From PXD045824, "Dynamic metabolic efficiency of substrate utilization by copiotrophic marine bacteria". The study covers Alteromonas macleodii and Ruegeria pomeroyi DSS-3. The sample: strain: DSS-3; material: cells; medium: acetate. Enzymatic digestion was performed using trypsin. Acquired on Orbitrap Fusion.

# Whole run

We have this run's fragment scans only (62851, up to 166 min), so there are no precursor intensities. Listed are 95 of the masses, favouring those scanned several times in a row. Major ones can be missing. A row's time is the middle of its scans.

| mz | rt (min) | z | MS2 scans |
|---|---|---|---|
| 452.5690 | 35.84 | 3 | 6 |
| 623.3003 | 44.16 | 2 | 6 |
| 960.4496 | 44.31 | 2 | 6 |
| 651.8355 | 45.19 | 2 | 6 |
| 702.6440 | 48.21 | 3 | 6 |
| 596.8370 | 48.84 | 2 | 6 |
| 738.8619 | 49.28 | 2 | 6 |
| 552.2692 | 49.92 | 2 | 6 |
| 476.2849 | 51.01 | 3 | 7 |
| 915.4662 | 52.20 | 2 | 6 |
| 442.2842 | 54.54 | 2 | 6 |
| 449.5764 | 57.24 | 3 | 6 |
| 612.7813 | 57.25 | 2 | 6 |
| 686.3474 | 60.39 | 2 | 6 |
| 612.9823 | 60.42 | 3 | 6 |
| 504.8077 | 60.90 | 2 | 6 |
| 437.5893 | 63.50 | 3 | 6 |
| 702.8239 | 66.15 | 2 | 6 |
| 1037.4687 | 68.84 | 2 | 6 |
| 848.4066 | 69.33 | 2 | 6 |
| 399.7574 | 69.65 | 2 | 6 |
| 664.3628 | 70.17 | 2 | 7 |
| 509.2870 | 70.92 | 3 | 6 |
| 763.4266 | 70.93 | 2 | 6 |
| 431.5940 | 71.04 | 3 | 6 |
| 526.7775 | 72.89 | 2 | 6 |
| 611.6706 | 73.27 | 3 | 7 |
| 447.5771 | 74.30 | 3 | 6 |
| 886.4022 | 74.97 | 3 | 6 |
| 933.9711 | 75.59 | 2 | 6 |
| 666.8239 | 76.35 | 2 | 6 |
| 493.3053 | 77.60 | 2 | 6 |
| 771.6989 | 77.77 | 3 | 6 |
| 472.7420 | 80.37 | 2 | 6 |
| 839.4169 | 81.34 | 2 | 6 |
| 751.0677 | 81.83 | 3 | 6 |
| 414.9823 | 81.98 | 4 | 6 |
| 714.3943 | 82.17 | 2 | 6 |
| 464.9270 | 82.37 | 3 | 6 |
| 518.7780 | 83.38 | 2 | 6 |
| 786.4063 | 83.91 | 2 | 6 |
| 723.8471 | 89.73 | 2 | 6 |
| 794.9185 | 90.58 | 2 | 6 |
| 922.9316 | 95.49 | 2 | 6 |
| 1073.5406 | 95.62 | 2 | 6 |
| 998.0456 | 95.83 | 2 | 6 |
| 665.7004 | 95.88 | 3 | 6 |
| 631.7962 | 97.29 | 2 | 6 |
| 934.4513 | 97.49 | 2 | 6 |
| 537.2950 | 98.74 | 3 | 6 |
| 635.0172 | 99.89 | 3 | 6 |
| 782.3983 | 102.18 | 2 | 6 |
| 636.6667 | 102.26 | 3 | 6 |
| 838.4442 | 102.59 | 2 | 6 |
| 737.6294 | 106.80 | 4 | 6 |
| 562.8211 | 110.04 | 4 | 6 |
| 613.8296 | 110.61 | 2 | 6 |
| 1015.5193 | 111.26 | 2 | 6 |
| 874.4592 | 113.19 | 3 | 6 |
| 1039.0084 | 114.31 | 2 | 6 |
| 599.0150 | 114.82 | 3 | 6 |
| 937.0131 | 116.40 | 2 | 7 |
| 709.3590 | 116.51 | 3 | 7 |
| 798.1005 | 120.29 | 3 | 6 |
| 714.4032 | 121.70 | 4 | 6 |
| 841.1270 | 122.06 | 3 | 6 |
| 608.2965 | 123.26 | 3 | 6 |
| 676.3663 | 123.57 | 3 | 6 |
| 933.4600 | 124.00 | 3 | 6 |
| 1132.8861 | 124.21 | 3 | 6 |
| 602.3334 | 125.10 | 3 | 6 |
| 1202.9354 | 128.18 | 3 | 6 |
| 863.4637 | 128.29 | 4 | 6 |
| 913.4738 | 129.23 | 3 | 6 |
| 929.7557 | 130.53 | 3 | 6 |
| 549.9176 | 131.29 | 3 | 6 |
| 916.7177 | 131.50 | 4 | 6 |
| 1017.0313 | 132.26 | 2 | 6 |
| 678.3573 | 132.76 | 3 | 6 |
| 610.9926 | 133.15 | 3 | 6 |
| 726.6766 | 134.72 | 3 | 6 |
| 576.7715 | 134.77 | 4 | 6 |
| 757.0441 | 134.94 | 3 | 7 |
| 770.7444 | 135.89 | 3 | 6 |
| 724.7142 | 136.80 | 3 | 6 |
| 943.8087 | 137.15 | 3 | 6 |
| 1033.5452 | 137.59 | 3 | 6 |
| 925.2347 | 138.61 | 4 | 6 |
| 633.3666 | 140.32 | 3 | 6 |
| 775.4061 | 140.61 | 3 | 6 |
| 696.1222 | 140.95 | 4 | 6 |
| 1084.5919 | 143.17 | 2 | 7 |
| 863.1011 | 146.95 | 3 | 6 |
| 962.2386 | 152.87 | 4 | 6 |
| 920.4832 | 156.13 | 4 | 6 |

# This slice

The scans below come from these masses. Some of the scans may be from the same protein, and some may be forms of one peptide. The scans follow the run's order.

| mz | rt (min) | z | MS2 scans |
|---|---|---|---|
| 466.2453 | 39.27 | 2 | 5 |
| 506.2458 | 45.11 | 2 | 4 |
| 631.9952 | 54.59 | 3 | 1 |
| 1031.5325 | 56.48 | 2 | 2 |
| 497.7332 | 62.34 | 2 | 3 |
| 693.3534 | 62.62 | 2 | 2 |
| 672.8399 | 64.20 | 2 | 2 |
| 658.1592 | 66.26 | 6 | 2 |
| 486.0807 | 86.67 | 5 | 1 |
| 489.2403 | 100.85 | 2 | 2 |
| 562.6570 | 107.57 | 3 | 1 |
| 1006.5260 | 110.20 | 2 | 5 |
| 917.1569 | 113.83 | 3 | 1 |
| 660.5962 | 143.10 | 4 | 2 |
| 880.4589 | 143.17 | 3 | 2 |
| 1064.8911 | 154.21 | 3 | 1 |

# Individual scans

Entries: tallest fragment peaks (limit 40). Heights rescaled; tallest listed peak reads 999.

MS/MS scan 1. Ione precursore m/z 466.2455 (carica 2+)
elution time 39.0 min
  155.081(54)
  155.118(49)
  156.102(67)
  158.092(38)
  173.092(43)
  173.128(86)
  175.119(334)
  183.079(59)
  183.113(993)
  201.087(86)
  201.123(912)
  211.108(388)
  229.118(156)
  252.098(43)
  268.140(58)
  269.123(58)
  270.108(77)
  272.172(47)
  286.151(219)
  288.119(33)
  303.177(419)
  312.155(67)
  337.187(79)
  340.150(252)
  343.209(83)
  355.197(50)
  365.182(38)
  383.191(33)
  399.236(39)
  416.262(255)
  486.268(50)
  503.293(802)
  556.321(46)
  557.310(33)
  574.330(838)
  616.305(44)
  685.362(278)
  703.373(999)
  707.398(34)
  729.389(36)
Shortlist:
1. EVEASIQR	confident
Protein: Aldehyde dehydrogenase family protein (SPO3368, Q5LN44)
Peaks accounted for: 158.092 -> y1-NH3+, 173.092 -> int EA-CO, 175.119 -> y1+, 201.087 -> int EA, 201.123 -> a2+, 211.108 -> b2-H2O+, 229.118 -> b2+, 270.108 -> int EAS-H2O, 286.151 -> y2-NH3+, 288.119 -> int EAS, 303.177 -> y2+, 340.150 -> b3-H2O+, 399.236 -> y3-NH3+, 416.262 -> y3+, 486.268 -> y4-NH3+, 503.293 -> y4+, 556.321 -> y5-H2O+, 557.310 -> y5-NH3+, 574.330 -> y5+, 685.362 -> y6-H2O+, 703.373 -> y6+

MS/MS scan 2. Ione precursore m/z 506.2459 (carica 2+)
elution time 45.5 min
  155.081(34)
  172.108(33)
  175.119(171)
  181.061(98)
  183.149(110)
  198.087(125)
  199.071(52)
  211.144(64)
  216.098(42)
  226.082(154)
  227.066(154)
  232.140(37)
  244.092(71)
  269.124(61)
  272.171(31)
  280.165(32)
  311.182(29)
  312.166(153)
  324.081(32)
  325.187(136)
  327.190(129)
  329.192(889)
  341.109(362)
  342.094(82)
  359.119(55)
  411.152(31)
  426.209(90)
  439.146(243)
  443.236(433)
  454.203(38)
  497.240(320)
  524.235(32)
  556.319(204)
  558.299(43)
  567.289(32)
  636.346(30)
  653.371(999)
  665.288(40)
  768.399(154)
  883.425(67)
Shortlist:
1. QDDPLNPGR	confident
Protein: Uncharacterized protein (SPO2231, Q5LR98)
Peaks accounted for: 155.081 -> int PG, 175.119 -> y1+, 183.149 -> int PL-CO, 211.144 -> int PL, 216.098 -> a2+, 226.082 -> b2-H2O+, 227.066 -> b2-NH3+, 232.140 -> y2+, 244.092 -> b2+, 269.124 -> int NPG, 311.182 -> y3-H2O+, 312.166 -> y3-NH3+, 325.187 -> int PLN, 327.190 -> y6++, 329.192 -> y3+, 341.109 -> b3-H2O+, 342.094 -> b3-NH3+, 359.119 -> b3+, 426.209 -> y4-NH3+, 439.146 -> b4-NH3+, 443.236 -> y4+, 497.240 -> prec-H2O++, 556.319 -> y5+, 636.346 -> y6-NH3+, 653.371 -> y6+, 665.288 -> b6-H2O+, 768.399 -> y7+, 883.425 -> y8+

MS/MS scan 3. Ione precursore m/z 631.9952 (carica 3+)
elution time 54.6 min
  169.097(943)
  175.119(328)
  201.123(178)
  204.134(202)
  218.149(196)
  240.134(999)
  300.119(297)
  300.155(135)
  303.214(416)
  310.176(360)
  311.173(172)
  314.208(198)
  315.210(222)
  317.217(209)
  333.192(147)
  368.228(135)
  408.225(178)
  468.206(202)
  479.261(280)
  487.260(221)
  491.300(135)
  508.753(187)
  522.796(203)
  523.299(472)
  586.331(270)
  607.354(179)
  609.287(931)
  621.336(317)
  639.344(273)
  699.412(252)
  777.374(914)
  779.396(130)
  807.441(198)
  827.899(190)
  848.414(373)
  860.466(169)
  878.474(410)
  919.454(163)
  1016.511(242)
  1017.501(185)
Shortlist:
1. EAAKPAAPAAPAAPAPSDYK	probable
Protein: Uncharacterized protein (SPO2231, Q5LR98)
Peaks accounted for: 169.097 -> int PA, 240.134 -> b5-H2O++, 300.119 -> int PSD, 310.176 -> y2+, 311.173 -> b7-H2O++, 368.228 -> int AAKP, 408.225 -> int PAAPA, 468.206 -> int PAPSD, 479.261 -> b5-H2O+, 508.753 -> y10++, 609.287 -> y5+, 621.336 -> b7-H2O+, 639.344 -> b7+, 777.374 -> y7+, 807.441 -> b9+, 848.414 -> y8+, 860.466 -> b10-H2O+, 878.474 -> b10+, 919.454 -> y9+, 1016.511 -> y10+

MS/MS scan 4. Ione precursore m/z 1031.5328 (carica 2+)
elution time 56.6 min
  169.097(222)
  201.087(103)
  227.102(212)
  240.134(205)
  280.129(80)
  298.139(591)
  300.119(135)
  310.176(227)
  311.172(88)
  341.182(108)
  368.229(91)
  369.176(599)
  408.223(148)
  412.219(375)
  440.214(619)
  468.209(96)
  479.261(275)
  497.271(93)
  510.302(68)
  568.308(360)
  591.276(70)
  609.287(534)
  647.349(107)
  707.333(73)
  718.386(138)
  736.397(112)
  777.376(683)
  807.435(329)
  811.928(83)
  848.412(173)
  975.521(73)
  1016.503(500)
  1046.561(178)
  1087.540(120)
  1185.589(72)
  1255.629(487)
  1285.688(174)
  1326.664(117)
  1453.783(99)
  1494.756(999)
Relative to scan 3, this peptide measures about 168.09 Da heavier. Recurring here: that scan's y2+, y5+, y7+, y8+ and y10+. Moved by the same mass: scan 3's b7+ to 807.435 (b9+ here), b9+ to 975.521 (b11+ here), b10+ to 1046.561 (b12+ here), y9+ to 1087.540 (y11+ here).
Shortlist:
1. APEAAKPAAPAAPAAPAPSDYK	confident
Protein: Uncharacterized protein (SPO2231, Q5LR98)
Peaks accounted for: 169.097 -> b2+, 201.087 -> int EA, 227.102 -> int PE, 240.134 -> int PAA, 280.129 -> b3-H2O+, 298.139 -> b3+, 300.119 -> int PSD, 310.176 -> y2+, 311.172 -> int AAPA, 341.182 -> a4+, 368.229 -> int AAKP, 369.176 -> b4+, 408.223 -> int PAAPA, 412.219 -> a5+, 440.214 -> b5+, 468.209 -> int PAPSD, 479.261 -> b11-H2O++, 497.271 -> int PEAAK, 568.308 -> b6+, 591.276 -> y5-H2O+, 609.287 -> y5+, 647.349 -> b7-H2O+, 718.386 -> b8-H2O+, 736.397 -> b8+, 777.376 -> y7+, 807.435 -> b9+, 811.928 -> y17++, 848.412 -> y8+, 975.521 -> b11+, 1016.503 -> y10+, 1046.561 -> b12+, 1087.540 -> y11+, 1255.629 -> y13+, 1285.688 -> b15+, 1326.664 -> y14+, 1453.783 -> b17+, 1494.756 -> y16+

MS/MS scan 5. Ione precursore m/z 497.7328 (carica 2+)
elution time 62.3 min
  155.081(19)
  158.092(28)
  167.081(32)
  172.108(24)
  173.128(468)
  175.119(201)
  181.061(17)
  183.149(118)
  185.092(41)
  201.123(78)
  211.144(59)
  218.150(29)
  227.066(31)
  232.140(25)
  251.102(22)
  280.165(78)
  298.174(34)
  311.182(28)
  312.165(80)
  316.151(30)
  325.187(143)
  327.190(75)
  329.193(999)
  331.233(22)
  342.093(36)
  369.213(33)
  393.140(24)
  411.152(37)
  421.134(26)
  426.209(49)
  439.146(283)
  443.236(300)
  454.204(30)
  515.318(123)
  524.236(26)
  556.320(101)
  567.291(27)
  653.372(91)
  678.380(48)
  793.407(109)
Compared with scan 2, the neutral mass is about 17.03 Da lighter. The peaks in common include scan 2's y1+, y2+, y3+, y4+, y5+, y6+ and y6++. Shifted by that mass: scan 2's b2+ to 227.066, b3+ to 342.093.
Shortlist:
1. (-17.03)-QDDPLNPGR	confident
Protein: Uncharacterized protein (SPO2231, Q5LR98)
Peaks accounted for: 155.081 -> int PG, 158.092 -> y1-NH3+, 175.119 -> y1+, 183.149 -> int PL-CO, 211.144 -> int PL, 227.066 -> b2+, 232.140 -> y2+, 311.182 -> y3-H2O+, 312.165 -> y3-NH3+, 325.187 -> int PLN, 327.190 -> y6++, 329.193 -> y3+, 342.093 -> b3+, 411.152 -> a4+, 421.134 -> b4-H2O+, 426.209 -> y4-NH3+, 439.146 -> b4+, 443.236 -> y4+, 556.320 -> y5+, 653.372 -> y6+
Further peaks fit a co-eluting peptide: TVDYPSLAK (2+, m/z 497.27): 201.123 -> b2+, 218.150 -> y2+, 316.151 -> b3+, 331.233 -> y3+, 515.318 -> y5+, 678.380 -> y6+, 793.407 -> y7+

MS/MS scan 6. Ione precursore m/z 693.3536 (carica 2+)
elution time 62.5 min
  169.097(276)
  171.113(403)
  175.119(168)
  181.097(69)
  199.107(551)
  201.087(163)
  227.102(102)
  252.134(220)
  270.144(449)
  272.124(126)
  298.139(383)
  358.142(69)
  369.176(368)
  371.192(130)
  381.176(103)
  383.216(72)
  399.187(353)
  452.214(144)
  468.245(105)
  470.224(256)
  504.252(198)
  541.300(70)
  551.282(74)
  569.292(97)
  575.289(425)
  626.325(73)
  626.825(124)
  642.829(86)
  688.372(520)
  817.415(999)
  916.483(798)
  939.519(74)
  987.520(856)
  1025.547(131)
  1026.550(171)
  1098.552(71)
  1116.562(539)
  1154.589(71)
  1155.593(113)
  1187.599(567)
Shortlist:
1. TPAEAVELANNTR	confident
Protein: Aldehyde dehydrogenase family protein (SPO3368, Q5LN44)
Peaks accounted for: 169.097 -> int PA, 171.113 -> a2+, 175.119 -> y1+, 181.097 -> b2-H2O+, 199.107 -> b2+, 201.087 -> int AE, 252.134 -> b3-H2O+, 270.144 -> b3+, 272.124 -> int AEA, 298.139 -> int PAE, 369.176 -> int PAEA, 371.192 -> a4+, 381.176 -> b4-H2O+, 399.187 -> b4+, 452.214 -> b5-H2O+, 468.245 -> int PAEAV, 470.224 -> b5+, 504.252 -> y4+, 541.300 -> a6+, 551.282 -> b6-H2O+, 569.292 -> b6+, 575.289 -> y5+, 642.829 -> y12++, 688.372 -> y6+, 817.415 -> y7+, 916.483 -> y8+, 987.520 -> y9+, 1098.552 -> y10-H2O+, 1116.562 -> y10+, 1187.599 -> y11+

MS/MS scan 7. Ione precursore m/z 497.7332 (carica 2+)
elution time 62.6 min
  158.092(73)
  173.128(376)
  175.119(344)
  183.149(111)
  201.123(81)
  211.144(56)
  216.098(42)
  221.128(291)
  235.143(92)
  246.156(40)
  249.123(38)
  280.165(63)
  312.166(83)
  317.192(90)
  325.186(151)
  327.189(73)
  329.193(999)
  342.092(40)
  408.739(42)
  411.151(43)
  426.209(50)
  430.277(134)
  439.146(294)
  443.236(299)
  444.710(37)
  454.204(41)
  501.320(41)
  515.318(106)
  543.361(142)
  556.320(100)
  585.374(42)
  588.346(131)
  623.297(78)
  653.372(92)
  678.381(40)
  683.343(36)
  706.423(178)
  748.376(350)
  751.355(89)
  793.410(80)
The same precursor as scan 5 and at about the same time. The peaks in common include that scan's b3+, b4+, y1+, y3+, y4+, y5+, y6+ and y6++.
Shortlist:
1. (-17.03)-QDDPLNPGR	confident
Protein: Uncharacterized protein (SPO2231, Q5LR98)
Peaks accounted for: 158.092 -> y1-NH3+, 175.119 -> y1+, 183.149 -> int PL-CO, 211.144 -> int PL, 312.166 -> y3-NH3+, 325.186 -> int PLN, 327.189 -> y6++, 329.193 -> y3+, 342.092 -> b3+, 411.151 -> a4+, 426.209 -> y4-NH3+, 439.146 -> b4+, 443.236 -> y4+, 556.320 -> y5+, 653.372 -> y6+

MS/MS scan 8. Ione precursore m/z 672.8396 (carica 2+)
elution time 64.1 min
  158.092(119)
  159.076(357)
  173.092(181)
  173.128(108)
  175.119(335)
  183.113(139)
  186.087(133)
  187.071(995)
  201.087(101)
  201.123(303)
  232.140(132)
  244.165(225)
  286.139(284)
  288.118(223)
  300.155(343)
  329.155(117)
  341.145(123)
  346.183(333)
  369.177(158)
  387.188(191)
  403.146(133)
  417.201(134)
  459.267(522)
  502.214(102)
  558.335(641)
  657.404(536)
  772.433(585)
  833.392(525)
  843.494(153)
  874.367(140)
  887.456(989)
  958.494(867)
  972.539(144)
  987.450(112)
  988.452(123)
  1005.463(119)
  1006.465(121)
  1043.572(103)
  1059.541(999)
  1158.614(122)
Shortlist:
1. GEVTADDVVINGR	confident
Protein: Uncharacterized protein (SPO2231, Q5LR98)
Peaks accounted for: 158.092 -> y1-NH3+, 159.076 -> a2+, 173.092 -> int TA, 173.128 -> int VT-CO, 175.119 -> y1+, 183.113 -> int VT-H2O, 187.071 -> b2+, 201.123 -> int VT, 232.140 -> y2+, 286.139 -> b3+, 288.118 -> int TAD, 329.155 -> y3-NH3+, 346.183 -> y3+, 369.177 -> b4-H2O+, 387.188 -> b4+, 403.146 -> int TADD, 459.267 -> y4+, 558.335 -> y5+, 657.404 -> y6+, 772.433 -> y7+, 887.456 -> y8+, 958.494 -> y9+, 1059.541 -> y10+, 1158.614 -> y11+
Further peaks fit a co-eluting peptide: ADLAEATGELKPK (2+, m/z 671.86): 244.165 -> y2+, 300.155 -> b3+, 843.494 -> y8+, 972.539 -> y9+, 1043.572 -> y10+

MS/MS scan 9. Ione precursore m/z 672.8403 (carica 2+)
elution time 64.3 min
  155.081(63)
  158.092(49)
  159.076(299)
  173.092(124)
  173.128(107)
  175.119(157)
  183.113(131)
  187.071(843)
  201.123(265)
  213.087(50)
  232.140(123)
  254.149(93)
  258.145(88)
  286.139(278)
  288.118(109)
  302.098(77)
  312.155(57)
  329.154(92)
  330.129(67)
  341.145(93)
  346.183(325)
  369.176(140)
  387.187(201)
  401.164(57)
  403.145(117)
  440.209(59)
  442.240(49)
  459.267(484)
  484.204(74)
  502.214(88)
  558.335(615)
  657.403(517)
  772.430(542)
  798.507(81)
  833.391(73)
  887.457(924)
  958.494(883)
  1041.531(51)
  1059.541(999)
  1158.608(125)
Same precursor as scan 8 and at about the same time. The peaks in common include that scan's y4+, y5+, y6+, y7+, y8+, y9+, y10+ and y11+.
Shortlist:
1. GEVTADDVVINGR	confident
Protein: Uncharacterized protein (SPO2231, Q5LR98)
Peaks accounted for: 155.081 -> int TA-H2O, 158.092 -> y1-NH3+, 159.076 -> a2+, 173.092 -> int TA, 173.128 -> int VT-CO, 175.119 -> y1+, 183.113 -> int VT-H2O, 187.071 -> b2+, 201.123 -> int VT, 232.140 -> y2+, 258.145 -> a3+, 286.139 -> b3+, 288.118 -> int TAD, 302.098 -> int ADD, 329.154 -> y3-NH3+, 330.129 -> int DDV, 346.183 -> y3+, 369.176 -> b4-H2O+, 387.187 -> b4+, 401.164 -> int ADDV, 403.145 -> int TADD, 440.209 -> b5-H2O+, 442.240 -> y4-NH3+, 459.267 -> y4+, 558.335 -> y5+, 657.403 -> y6+, 772.430 -> y7+, 887.457 -> y8+, 958.494 -> y9+, 1041.531 -> y10-H2O+, 1059.541 -> y10+, 1158.608 -> y11+

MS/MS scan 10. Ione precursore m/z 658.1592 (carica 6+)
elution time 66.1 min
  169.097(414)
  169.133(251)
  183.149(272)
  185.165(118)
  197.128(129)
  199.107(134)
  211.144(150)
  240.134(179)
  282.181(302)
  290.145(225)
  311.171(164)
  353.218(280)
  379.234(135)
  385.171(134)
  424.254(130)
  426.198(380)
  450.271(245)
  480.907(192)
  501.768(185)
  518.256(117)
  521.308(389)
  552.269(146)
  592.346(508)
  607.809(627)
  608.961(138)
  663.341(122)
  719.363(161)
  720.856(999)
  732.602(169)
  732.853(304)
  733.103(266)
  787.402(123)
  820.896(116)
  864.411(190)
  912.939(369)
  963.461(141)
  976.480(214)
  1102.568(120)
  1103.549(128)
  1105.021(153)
Shortlist: unidentified

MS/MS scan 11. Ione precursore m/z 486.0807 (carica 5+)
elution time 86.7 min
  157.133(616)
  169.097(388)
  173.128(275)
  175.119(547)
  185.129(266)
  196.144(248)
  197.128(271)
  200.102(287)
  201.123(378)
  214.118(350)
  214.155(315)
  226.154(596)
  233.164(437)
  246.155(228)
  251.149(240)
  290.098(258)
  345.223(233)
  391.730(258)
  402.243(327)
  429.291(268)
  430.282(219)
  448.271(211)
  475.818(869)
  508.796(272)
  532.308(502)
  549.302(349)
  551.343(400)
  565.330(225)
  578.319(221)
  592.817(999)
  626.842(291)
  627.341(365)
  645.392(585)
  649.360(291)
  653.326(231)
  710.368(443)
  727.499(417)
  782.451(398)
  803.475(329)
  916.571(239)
Shortlist:
1. AAAPKPKPPASILSSDLHITGNIK	probable
Protein: Uncharacterized protein (SPO2231, Q5LR98)
Peaks accounted for: 214.118 -> b3+, 290.098 -> int SSD, 391.730 -> y7++, 448.271 -> y8++, 508.796 -> b11++, 532.308 -> y5+, 549.302 -> y10++, 592.817 -> y11++, 645.392 -> y6+, 649.360 -> y12++, 782.451 -> y7+

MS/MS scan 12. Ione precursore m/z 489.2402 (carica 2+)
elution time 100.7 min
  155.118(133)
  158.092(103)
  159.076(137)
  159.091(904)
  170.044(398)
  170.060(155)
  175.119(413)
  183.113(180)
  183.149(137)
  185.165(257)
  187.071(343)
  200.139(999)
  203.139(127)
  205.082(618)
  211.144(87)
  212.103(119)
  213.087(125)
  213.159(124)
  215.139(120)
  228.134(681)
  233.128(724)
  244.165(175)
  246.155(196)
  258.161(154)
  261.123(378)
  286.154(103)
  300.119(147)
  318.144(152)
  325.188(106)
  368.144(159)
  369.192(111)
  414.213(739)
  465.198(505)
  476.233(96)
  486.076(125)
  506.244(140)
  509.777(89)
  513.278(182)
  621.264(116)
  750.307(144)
Shortlist:
1. NIWVPYGE	confident
Protein: Aldehyde dehydrogenase family protein (SPO3368, Q5LN44)
Peaks accounted for: 159.091 -> W immonium, 187.071 -> y2-H2O+, 200.139 -> a2+, 205.082 -> y2+, 228.134 -> b2+, 233.128 -> int PY-CO, 258.161 -> int WV-CO, 261.123 -> int PY, 286.154 -> int WV, 318.144 -> int PYG, 368.144 -> y3+, 414.213 -> b3+, 465.198 -> y4+, 513.278 -> b4+

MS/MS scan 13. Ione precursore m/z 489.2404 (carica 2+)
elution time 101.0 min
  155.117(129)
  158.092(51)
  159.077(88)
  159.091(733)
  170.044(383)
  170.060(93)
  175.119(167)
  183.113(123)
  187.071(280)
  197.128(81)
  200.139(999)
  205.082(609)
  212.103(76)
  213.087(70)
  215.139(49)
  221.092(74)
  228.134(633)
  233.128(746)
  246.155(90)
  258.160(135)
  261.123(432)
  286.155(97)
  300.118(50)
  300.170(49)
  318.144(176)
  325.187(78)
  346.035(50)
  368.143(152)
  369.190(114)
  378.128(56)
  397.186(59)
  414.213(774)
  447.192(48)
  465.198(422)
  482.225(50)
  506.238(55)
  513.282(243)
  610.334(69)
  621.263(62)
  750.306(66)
The same precursor as scan 12 and at about the same time. Shared peaks include that scan's b2+, b3+, b4+, y2+, y3+ and y4+.
Shortlist:
1. NIWVPYGE	confident
Protein: Aldehyde dehydrogenase family protein (SPO3368, Q5LN44)
Peaks accounted for: 159.091 -> W immonium, 187.071 -> y2-H2O+, 197.128 -> int VP, 200.139 -> a2+, 205.082 -> y2+, 221.092 -> int YG, 228.134 -> b2+, 233.128 -> int PY-CO, 258.160 -> int WV-CO, 261.123 -> int PY, 286.155 -> int WV, 300.170 -> int IW, 318.144 -> int PYG, 368.143 -> y3+, 397.186 -> b3-NH3+, 414.213 -> b3+, 447.192 -> y4-H2O+, 465.198 -> y4+, 513.282 -> b4+, 610.334 -> b5+

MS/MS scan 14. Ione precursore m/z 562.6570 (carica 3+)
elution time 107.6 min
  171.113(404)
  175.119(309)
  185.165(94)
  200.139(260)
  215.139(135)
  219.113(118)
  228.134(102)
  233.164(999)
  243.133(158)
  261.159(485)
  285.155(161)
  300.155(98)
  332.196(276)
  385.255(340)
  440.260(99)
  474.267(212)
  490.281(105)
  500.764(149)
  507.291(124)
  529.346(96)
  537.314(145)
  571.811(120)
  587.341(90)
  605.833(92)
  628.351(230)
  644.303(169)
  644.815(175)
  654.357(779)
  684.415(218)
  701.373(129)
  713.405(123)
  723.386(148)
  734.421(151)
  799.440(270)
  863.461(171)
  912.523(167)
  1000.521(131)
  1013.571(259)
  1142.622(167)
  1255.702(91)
Shortlist:
1. LFAVLETLDNGKPIR	confident
Protein: Aldehyde dehydrogenase family protein (SPO3368, Q5LN44)
Peaks accounted for: 171.113 -> int AV, 175.119 -> y1+, 215.139 -> int TL, 219.113 -> int FA, 233.164 -> a2+, 243.133 -> int LE, 261.159 -> b2+, 332.196 -> b3+, 385.255 -> y3+, 507.291 -> y9++, 571.811 -> y10++, 628.351 -> y11++, 684.415 -> y6+, 713.405 -> y13++, 799.440 -> y7+, 912.523 -> y8+, 1013.571 -> y9+, 1142.622 -> y10+, 1255.702 -> y11+
Further peaks fit a co-eluting peptide: LFDPPLHEFLPTTR (3+, m/z 561.63): 474.267 -> y4+, 734.421 -> y6+, 863.461 -> y7+, 1000.521 -> y8+

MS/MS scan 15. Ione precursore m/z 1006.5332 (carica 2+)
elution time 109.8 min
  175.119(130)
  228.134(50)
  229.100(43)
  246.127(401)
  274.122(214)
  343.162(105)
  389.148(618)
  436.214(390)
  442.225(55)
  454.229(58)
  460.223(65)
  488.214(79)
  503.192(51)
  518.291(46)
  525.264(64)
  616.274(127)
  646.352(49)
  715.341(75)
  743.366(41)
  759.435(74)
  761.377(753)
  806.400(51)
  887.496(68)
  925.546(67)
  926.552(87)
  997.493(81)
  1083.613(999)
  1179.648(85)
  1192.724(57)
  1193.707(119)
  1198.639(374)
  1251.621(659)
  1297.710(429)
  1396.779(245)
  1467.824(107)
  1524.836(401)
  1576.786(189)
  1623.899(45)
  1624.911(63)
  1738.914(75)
Shortlist:
1. C(+57.02)IDVGAVVDPVQLQTIER	probable
Protein: Aldehyde dehydrogenase family protein (SPO3368, Q5LN44)
Peaks accounted for: 175.119 -> y1+, 228.134 -> int VQ, 246.127 -> a2+, 274.122 -> b2+, 343.162 -> int DVGA, 389.148 -> b3+, 460.223 -> a4+, 488.214 -> b4+, 518.291 -> y4+, 616.274 -> b6+, 646.352 -> y5+, 715.341 -> b7+, 759.435 -> y6+, 887.496 -> y7+, 1083.613 -> y9+, 1198.639 -> y10+, 1297.710 -> y11+, 1396.779 -> y12+, 1467.824 -> y13+, 1524.836 -> y14+, 1623.899 -> y15+, 1624.911 -> y15+ 13C, 1738.914 -> y16+

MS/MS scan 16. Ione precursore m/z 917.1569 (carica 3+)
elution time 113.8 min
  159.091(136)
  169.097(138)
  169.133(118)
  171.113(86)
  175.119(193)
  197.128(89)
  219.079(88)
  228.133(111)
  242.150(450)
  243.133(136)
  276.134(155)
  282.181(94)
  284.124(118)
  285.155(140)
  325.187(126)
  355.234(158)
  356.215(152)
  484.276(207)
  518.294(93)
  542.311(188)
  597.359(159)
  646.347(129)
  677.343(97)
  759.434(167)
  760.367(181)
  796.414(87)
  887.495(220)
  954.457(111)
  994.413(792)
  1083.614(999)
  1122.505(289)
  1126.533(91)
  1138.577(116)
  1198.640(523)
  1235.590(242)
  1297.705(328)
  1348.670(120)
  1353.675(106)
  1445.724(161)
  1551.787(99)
Compared with scan 15, the neutral mass is about 737.40 Da heavier. Shared peaks include that scan's y1+, y4+, y5+, y6+, y7+, y9+, y10+ and y11+. Shifted by that mass: that scan's b6+ to 1353.675 (b13+ here).
Shortlist:
1. LGNPLDKC(+57.02)IDVGAVVDPVQLQTIER	probable
Protein: Aldehyde dehydrogenase family protein (SPO3368, Q5LN44)
Peaks accounted for: 169.133 -> int PV-CO, 171.113 -> b2+, 175.119 -> y1+, 197.128 -> int PV, 228.133 -> int VQ, 242.150 -> int QL, 243.133 -> int IE, 285.155 -> b3+, 325.187 -> int NPL, 518.294 -> y4+, 542.311 -> y9++, 646.347 -> y5+, 677.343 -> b13++, 759.434 -> y6+, 887.495 -> y7+, 1083.614 -> y9+, 1198.640 -> y10+, 1297.705 -> y11+, 1353.675 -> b13+

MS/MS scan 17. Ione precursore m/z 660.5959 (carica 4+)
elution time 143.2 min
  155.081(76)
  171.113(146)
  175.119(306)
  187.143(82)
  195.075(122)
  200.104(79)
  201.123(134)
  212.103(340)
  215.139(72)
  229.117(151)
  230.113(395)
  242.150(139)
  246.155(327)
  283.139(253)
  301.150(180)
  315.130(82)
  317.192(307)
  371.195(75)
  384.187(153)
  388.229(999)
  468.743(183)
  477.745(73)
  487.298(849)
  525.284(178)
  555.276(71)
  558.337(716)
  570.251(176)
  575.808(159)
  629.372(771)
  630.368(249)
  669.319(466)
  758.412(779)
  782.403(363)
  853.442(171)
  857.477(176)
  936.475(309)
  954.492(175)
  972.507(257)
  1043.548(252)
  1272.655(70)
Shortlist:
1. NPATGEVLATLTQATQADVEAAVAAAR	confident
Protein: Aldehyde dehydrogenase family protein (SPO3368, Q5LN44)
Peaks accounted for: 171.113 -> int AV, 175.119 -> y1+, 187.143 -> int TL-CO, 195.075 -> b2-NH3+, 200.104 -> int QA, 201.123 -> int EV-CO, 212.103 -> b2+, 215.139 -> int TL, 229.117 -> int EV, 230.113 -> int TQ, 242.150 -> int AAV, 246.155 -> y2+, 283.139 -> b3+, 301.150 -> int TQA, 315.130 -> int QAD, 317.192 -> y3+, 371.195 -> y8-NH3++, 384.187 -> b4+, 388.229 -> y4+, 487.298 -> y5+, 555.276 -> int PATGEV, 558.337 -> y6+, 570.251 -> b6+, 629.372 -> y7+, 669.319 -> b7+, 758.412 -> y8+, 782.403 -> b8+, 853.442 -> b9+, 857.477 -> y9+, 936.475 -> b10-H2O+, 954.492 -> b10+, 972.507 -> y10+, 1043.548 -> y11+, 1272.655 -> y13+

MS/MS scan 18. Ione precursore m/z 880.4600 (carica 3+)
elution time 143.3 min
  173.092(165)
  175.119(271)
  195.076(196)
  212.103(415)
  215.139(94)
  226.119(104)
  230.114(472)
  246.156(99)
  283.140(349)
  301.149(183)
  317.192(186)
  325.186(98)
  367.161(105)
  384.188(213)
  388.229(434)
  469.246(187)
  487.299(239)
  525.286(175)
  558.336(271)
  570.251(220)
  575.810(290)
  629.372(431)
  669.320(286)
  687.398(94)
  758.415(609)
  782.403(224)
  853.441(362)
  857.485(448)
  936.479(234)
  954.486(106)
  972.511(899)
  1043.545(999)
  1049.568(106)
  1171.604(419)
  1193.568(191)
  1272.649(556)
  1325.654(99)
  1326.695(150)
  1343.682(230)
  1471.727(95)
The same neutral mass as scan 17, in a different charge state and at about the same time. Recurring here: that scan's y5+, y6+, y7+, y8+, y9+, y10+, y11+ and y13+.
Shortlist:
1. NPATGEVLATLTQATQADVEAAVAAAR	confident
Protein: Aldehyde dehydrogenase family protein (SPO3368, Q5LN44)
Peaks accounted for: 173.092 -> int AT, 175.119 -> y1+, 195.076 -> b2-NH3+, 212.103 -> b2+, 215.139 -> int TL, 230.114 -> int TQ, 246.156 -> y2+, 283.140 -> b3+, 301.149 -> int TQA, 317.192 -> y3+, 367.161 -> b4-NH3+, 384.188 -> b4+, 388.229 -> y4+, 487.299 -> y5+, 558.336 -> y6+, 570.251 -> b6+, 629.372 -> y7+, 669.320 -> b7+, 758.415 -> y8+, 782.403 -> b8+, 853.441 -> b9+, 857.485 -> y9+, 936.479 -> b10-H2O+, 954.486 -> b10+, 972.511 -> y10+, 1043.545 -> y11+, 1049.568 -> b11-H2O+, 1171.604 -> y12+, 1272.649 -> y13+, 1343.682 -> y14+

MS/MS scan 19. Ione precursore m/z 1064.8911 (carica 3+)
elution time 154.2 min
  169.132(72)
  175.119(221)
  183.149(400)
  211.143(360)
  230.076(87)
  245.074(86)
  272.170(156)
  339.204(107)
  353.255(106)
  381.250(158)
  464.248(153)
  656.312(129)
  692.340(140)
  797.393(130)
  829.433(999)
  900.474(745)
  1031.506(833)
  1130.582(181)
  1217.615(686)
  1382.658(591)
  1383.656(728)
Shortlist:
1. EPVGVIGALC(+57.02)ADEAPLLGLVSVMAPAIAMGNR via the M+1 peak	possible
Protein: Aldehyde dehydrogenase family protein (SPO3368, Q5LN44), if the peptide is right
Peaks accounted for: 175.119 -> y1+, 183.149 -> int PL-CO, 211.143 -> int PL, 245.074 -> int DE, 381.250 -> int PLLG, 464.248 -> b5-H2O+, 829.433 -> y8+, 900.474 -> y9+, 1031.506 -> y10+, 1130.582 -> y11+, 1217.615 -> y12+, 1382.658 -> b14+, 1383.656 -> b14+ 13C

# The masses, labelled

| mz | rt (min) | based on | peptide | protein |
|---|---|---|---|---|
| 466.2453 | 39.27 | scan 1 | EVEASIQR | Aldehyde dehydrogenase family protein (Q5LN44) |
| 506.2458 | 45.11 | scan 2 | QDDPLNPGR | Uncharacterized protein (Q5LR98) |
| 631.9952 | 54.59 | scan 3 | EAAKPAAPAAPAAPAPSDYK | Uncharacterized protein (Q5LR98) |
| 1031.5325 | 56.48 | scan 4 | APEAAKPAAPAAPAAPAPSDYK | Uncharacterized protein (Q5LR98) |
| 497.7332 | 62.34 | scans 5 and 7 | (-17.03)-QDDPLNPGR | Uncharacterized protein (Q5LR98) |
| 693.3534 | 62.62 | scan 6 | TPAEAVELANNTR | Aldehyde dehydrogenase family protein (Q5LN44) |
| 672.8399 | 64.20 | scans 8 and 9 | GEVTADDVVINGR | Uncharacterized protein (Q5LR98) |
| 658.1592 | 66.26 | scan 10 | no label | - |
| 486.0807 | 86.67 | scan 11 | AAAPKPKPPASILSSDLHITGNIK | Uncharacterized protein (Q5LR98) |
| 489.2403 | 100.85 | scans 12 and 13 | NIWVPYGE | Aldehyde dehydrogenase family protein (Q5LN44) |
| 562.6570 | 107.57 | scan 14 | LFAVLETLDNGKPIR | Aldehyde dehydrogenase family protein (Q5LN44) |
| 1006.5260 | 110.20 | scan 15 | C(+57.02)IDVGAVVDPVQLQTIER | Aldehyde dehydrogenase family protein (Q5LN44) |
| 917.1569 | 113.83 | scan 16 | LGNPLDKC(+57.02)IDVGAVVDPVQLQTIER | Aldehyde dehydrogenase family protein (Q5LN44) |
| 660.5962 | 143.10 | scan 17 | NPATGEVLATLTQATQADVEAAVAAAR | Aldehyde dehydrogenase family protein (Q5LN44) |
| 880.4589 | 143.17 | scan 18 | NPATGEVLATLTQATQADVEAAVAAAR | Aldehyde dehydrogenase family protein (Q5LN44) |
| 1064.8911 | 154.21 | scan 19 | EPVGVIGALC(+57.02)ADEAPLLGLVSVMAPAIAMGNR via the M+1 peak (uncertain) | Aldehyde dehydrogenase family protein (Q5LN44), if the peptide is right |

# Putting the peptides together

- Scans 1, 6, 12, 13, 14, 15, 16, 17 and 18: 7 peptides of Aldehyde dehydrogenase family protein (SPO3368, Q5LN44). These scans cover residues 52-78, 109-123, 326-350, 405-417, 600-607 and 770-777 of its 777 residues. Scan 19 may belong here too.
- Scans 2, 3, 4, 5, 7, 8, 9 and 11: 5 peptides of Uncharacterized protein (SPO2231, Q5LR98). These scans cover residues 14-59, 89-101 and 143-151 of its 171 residues.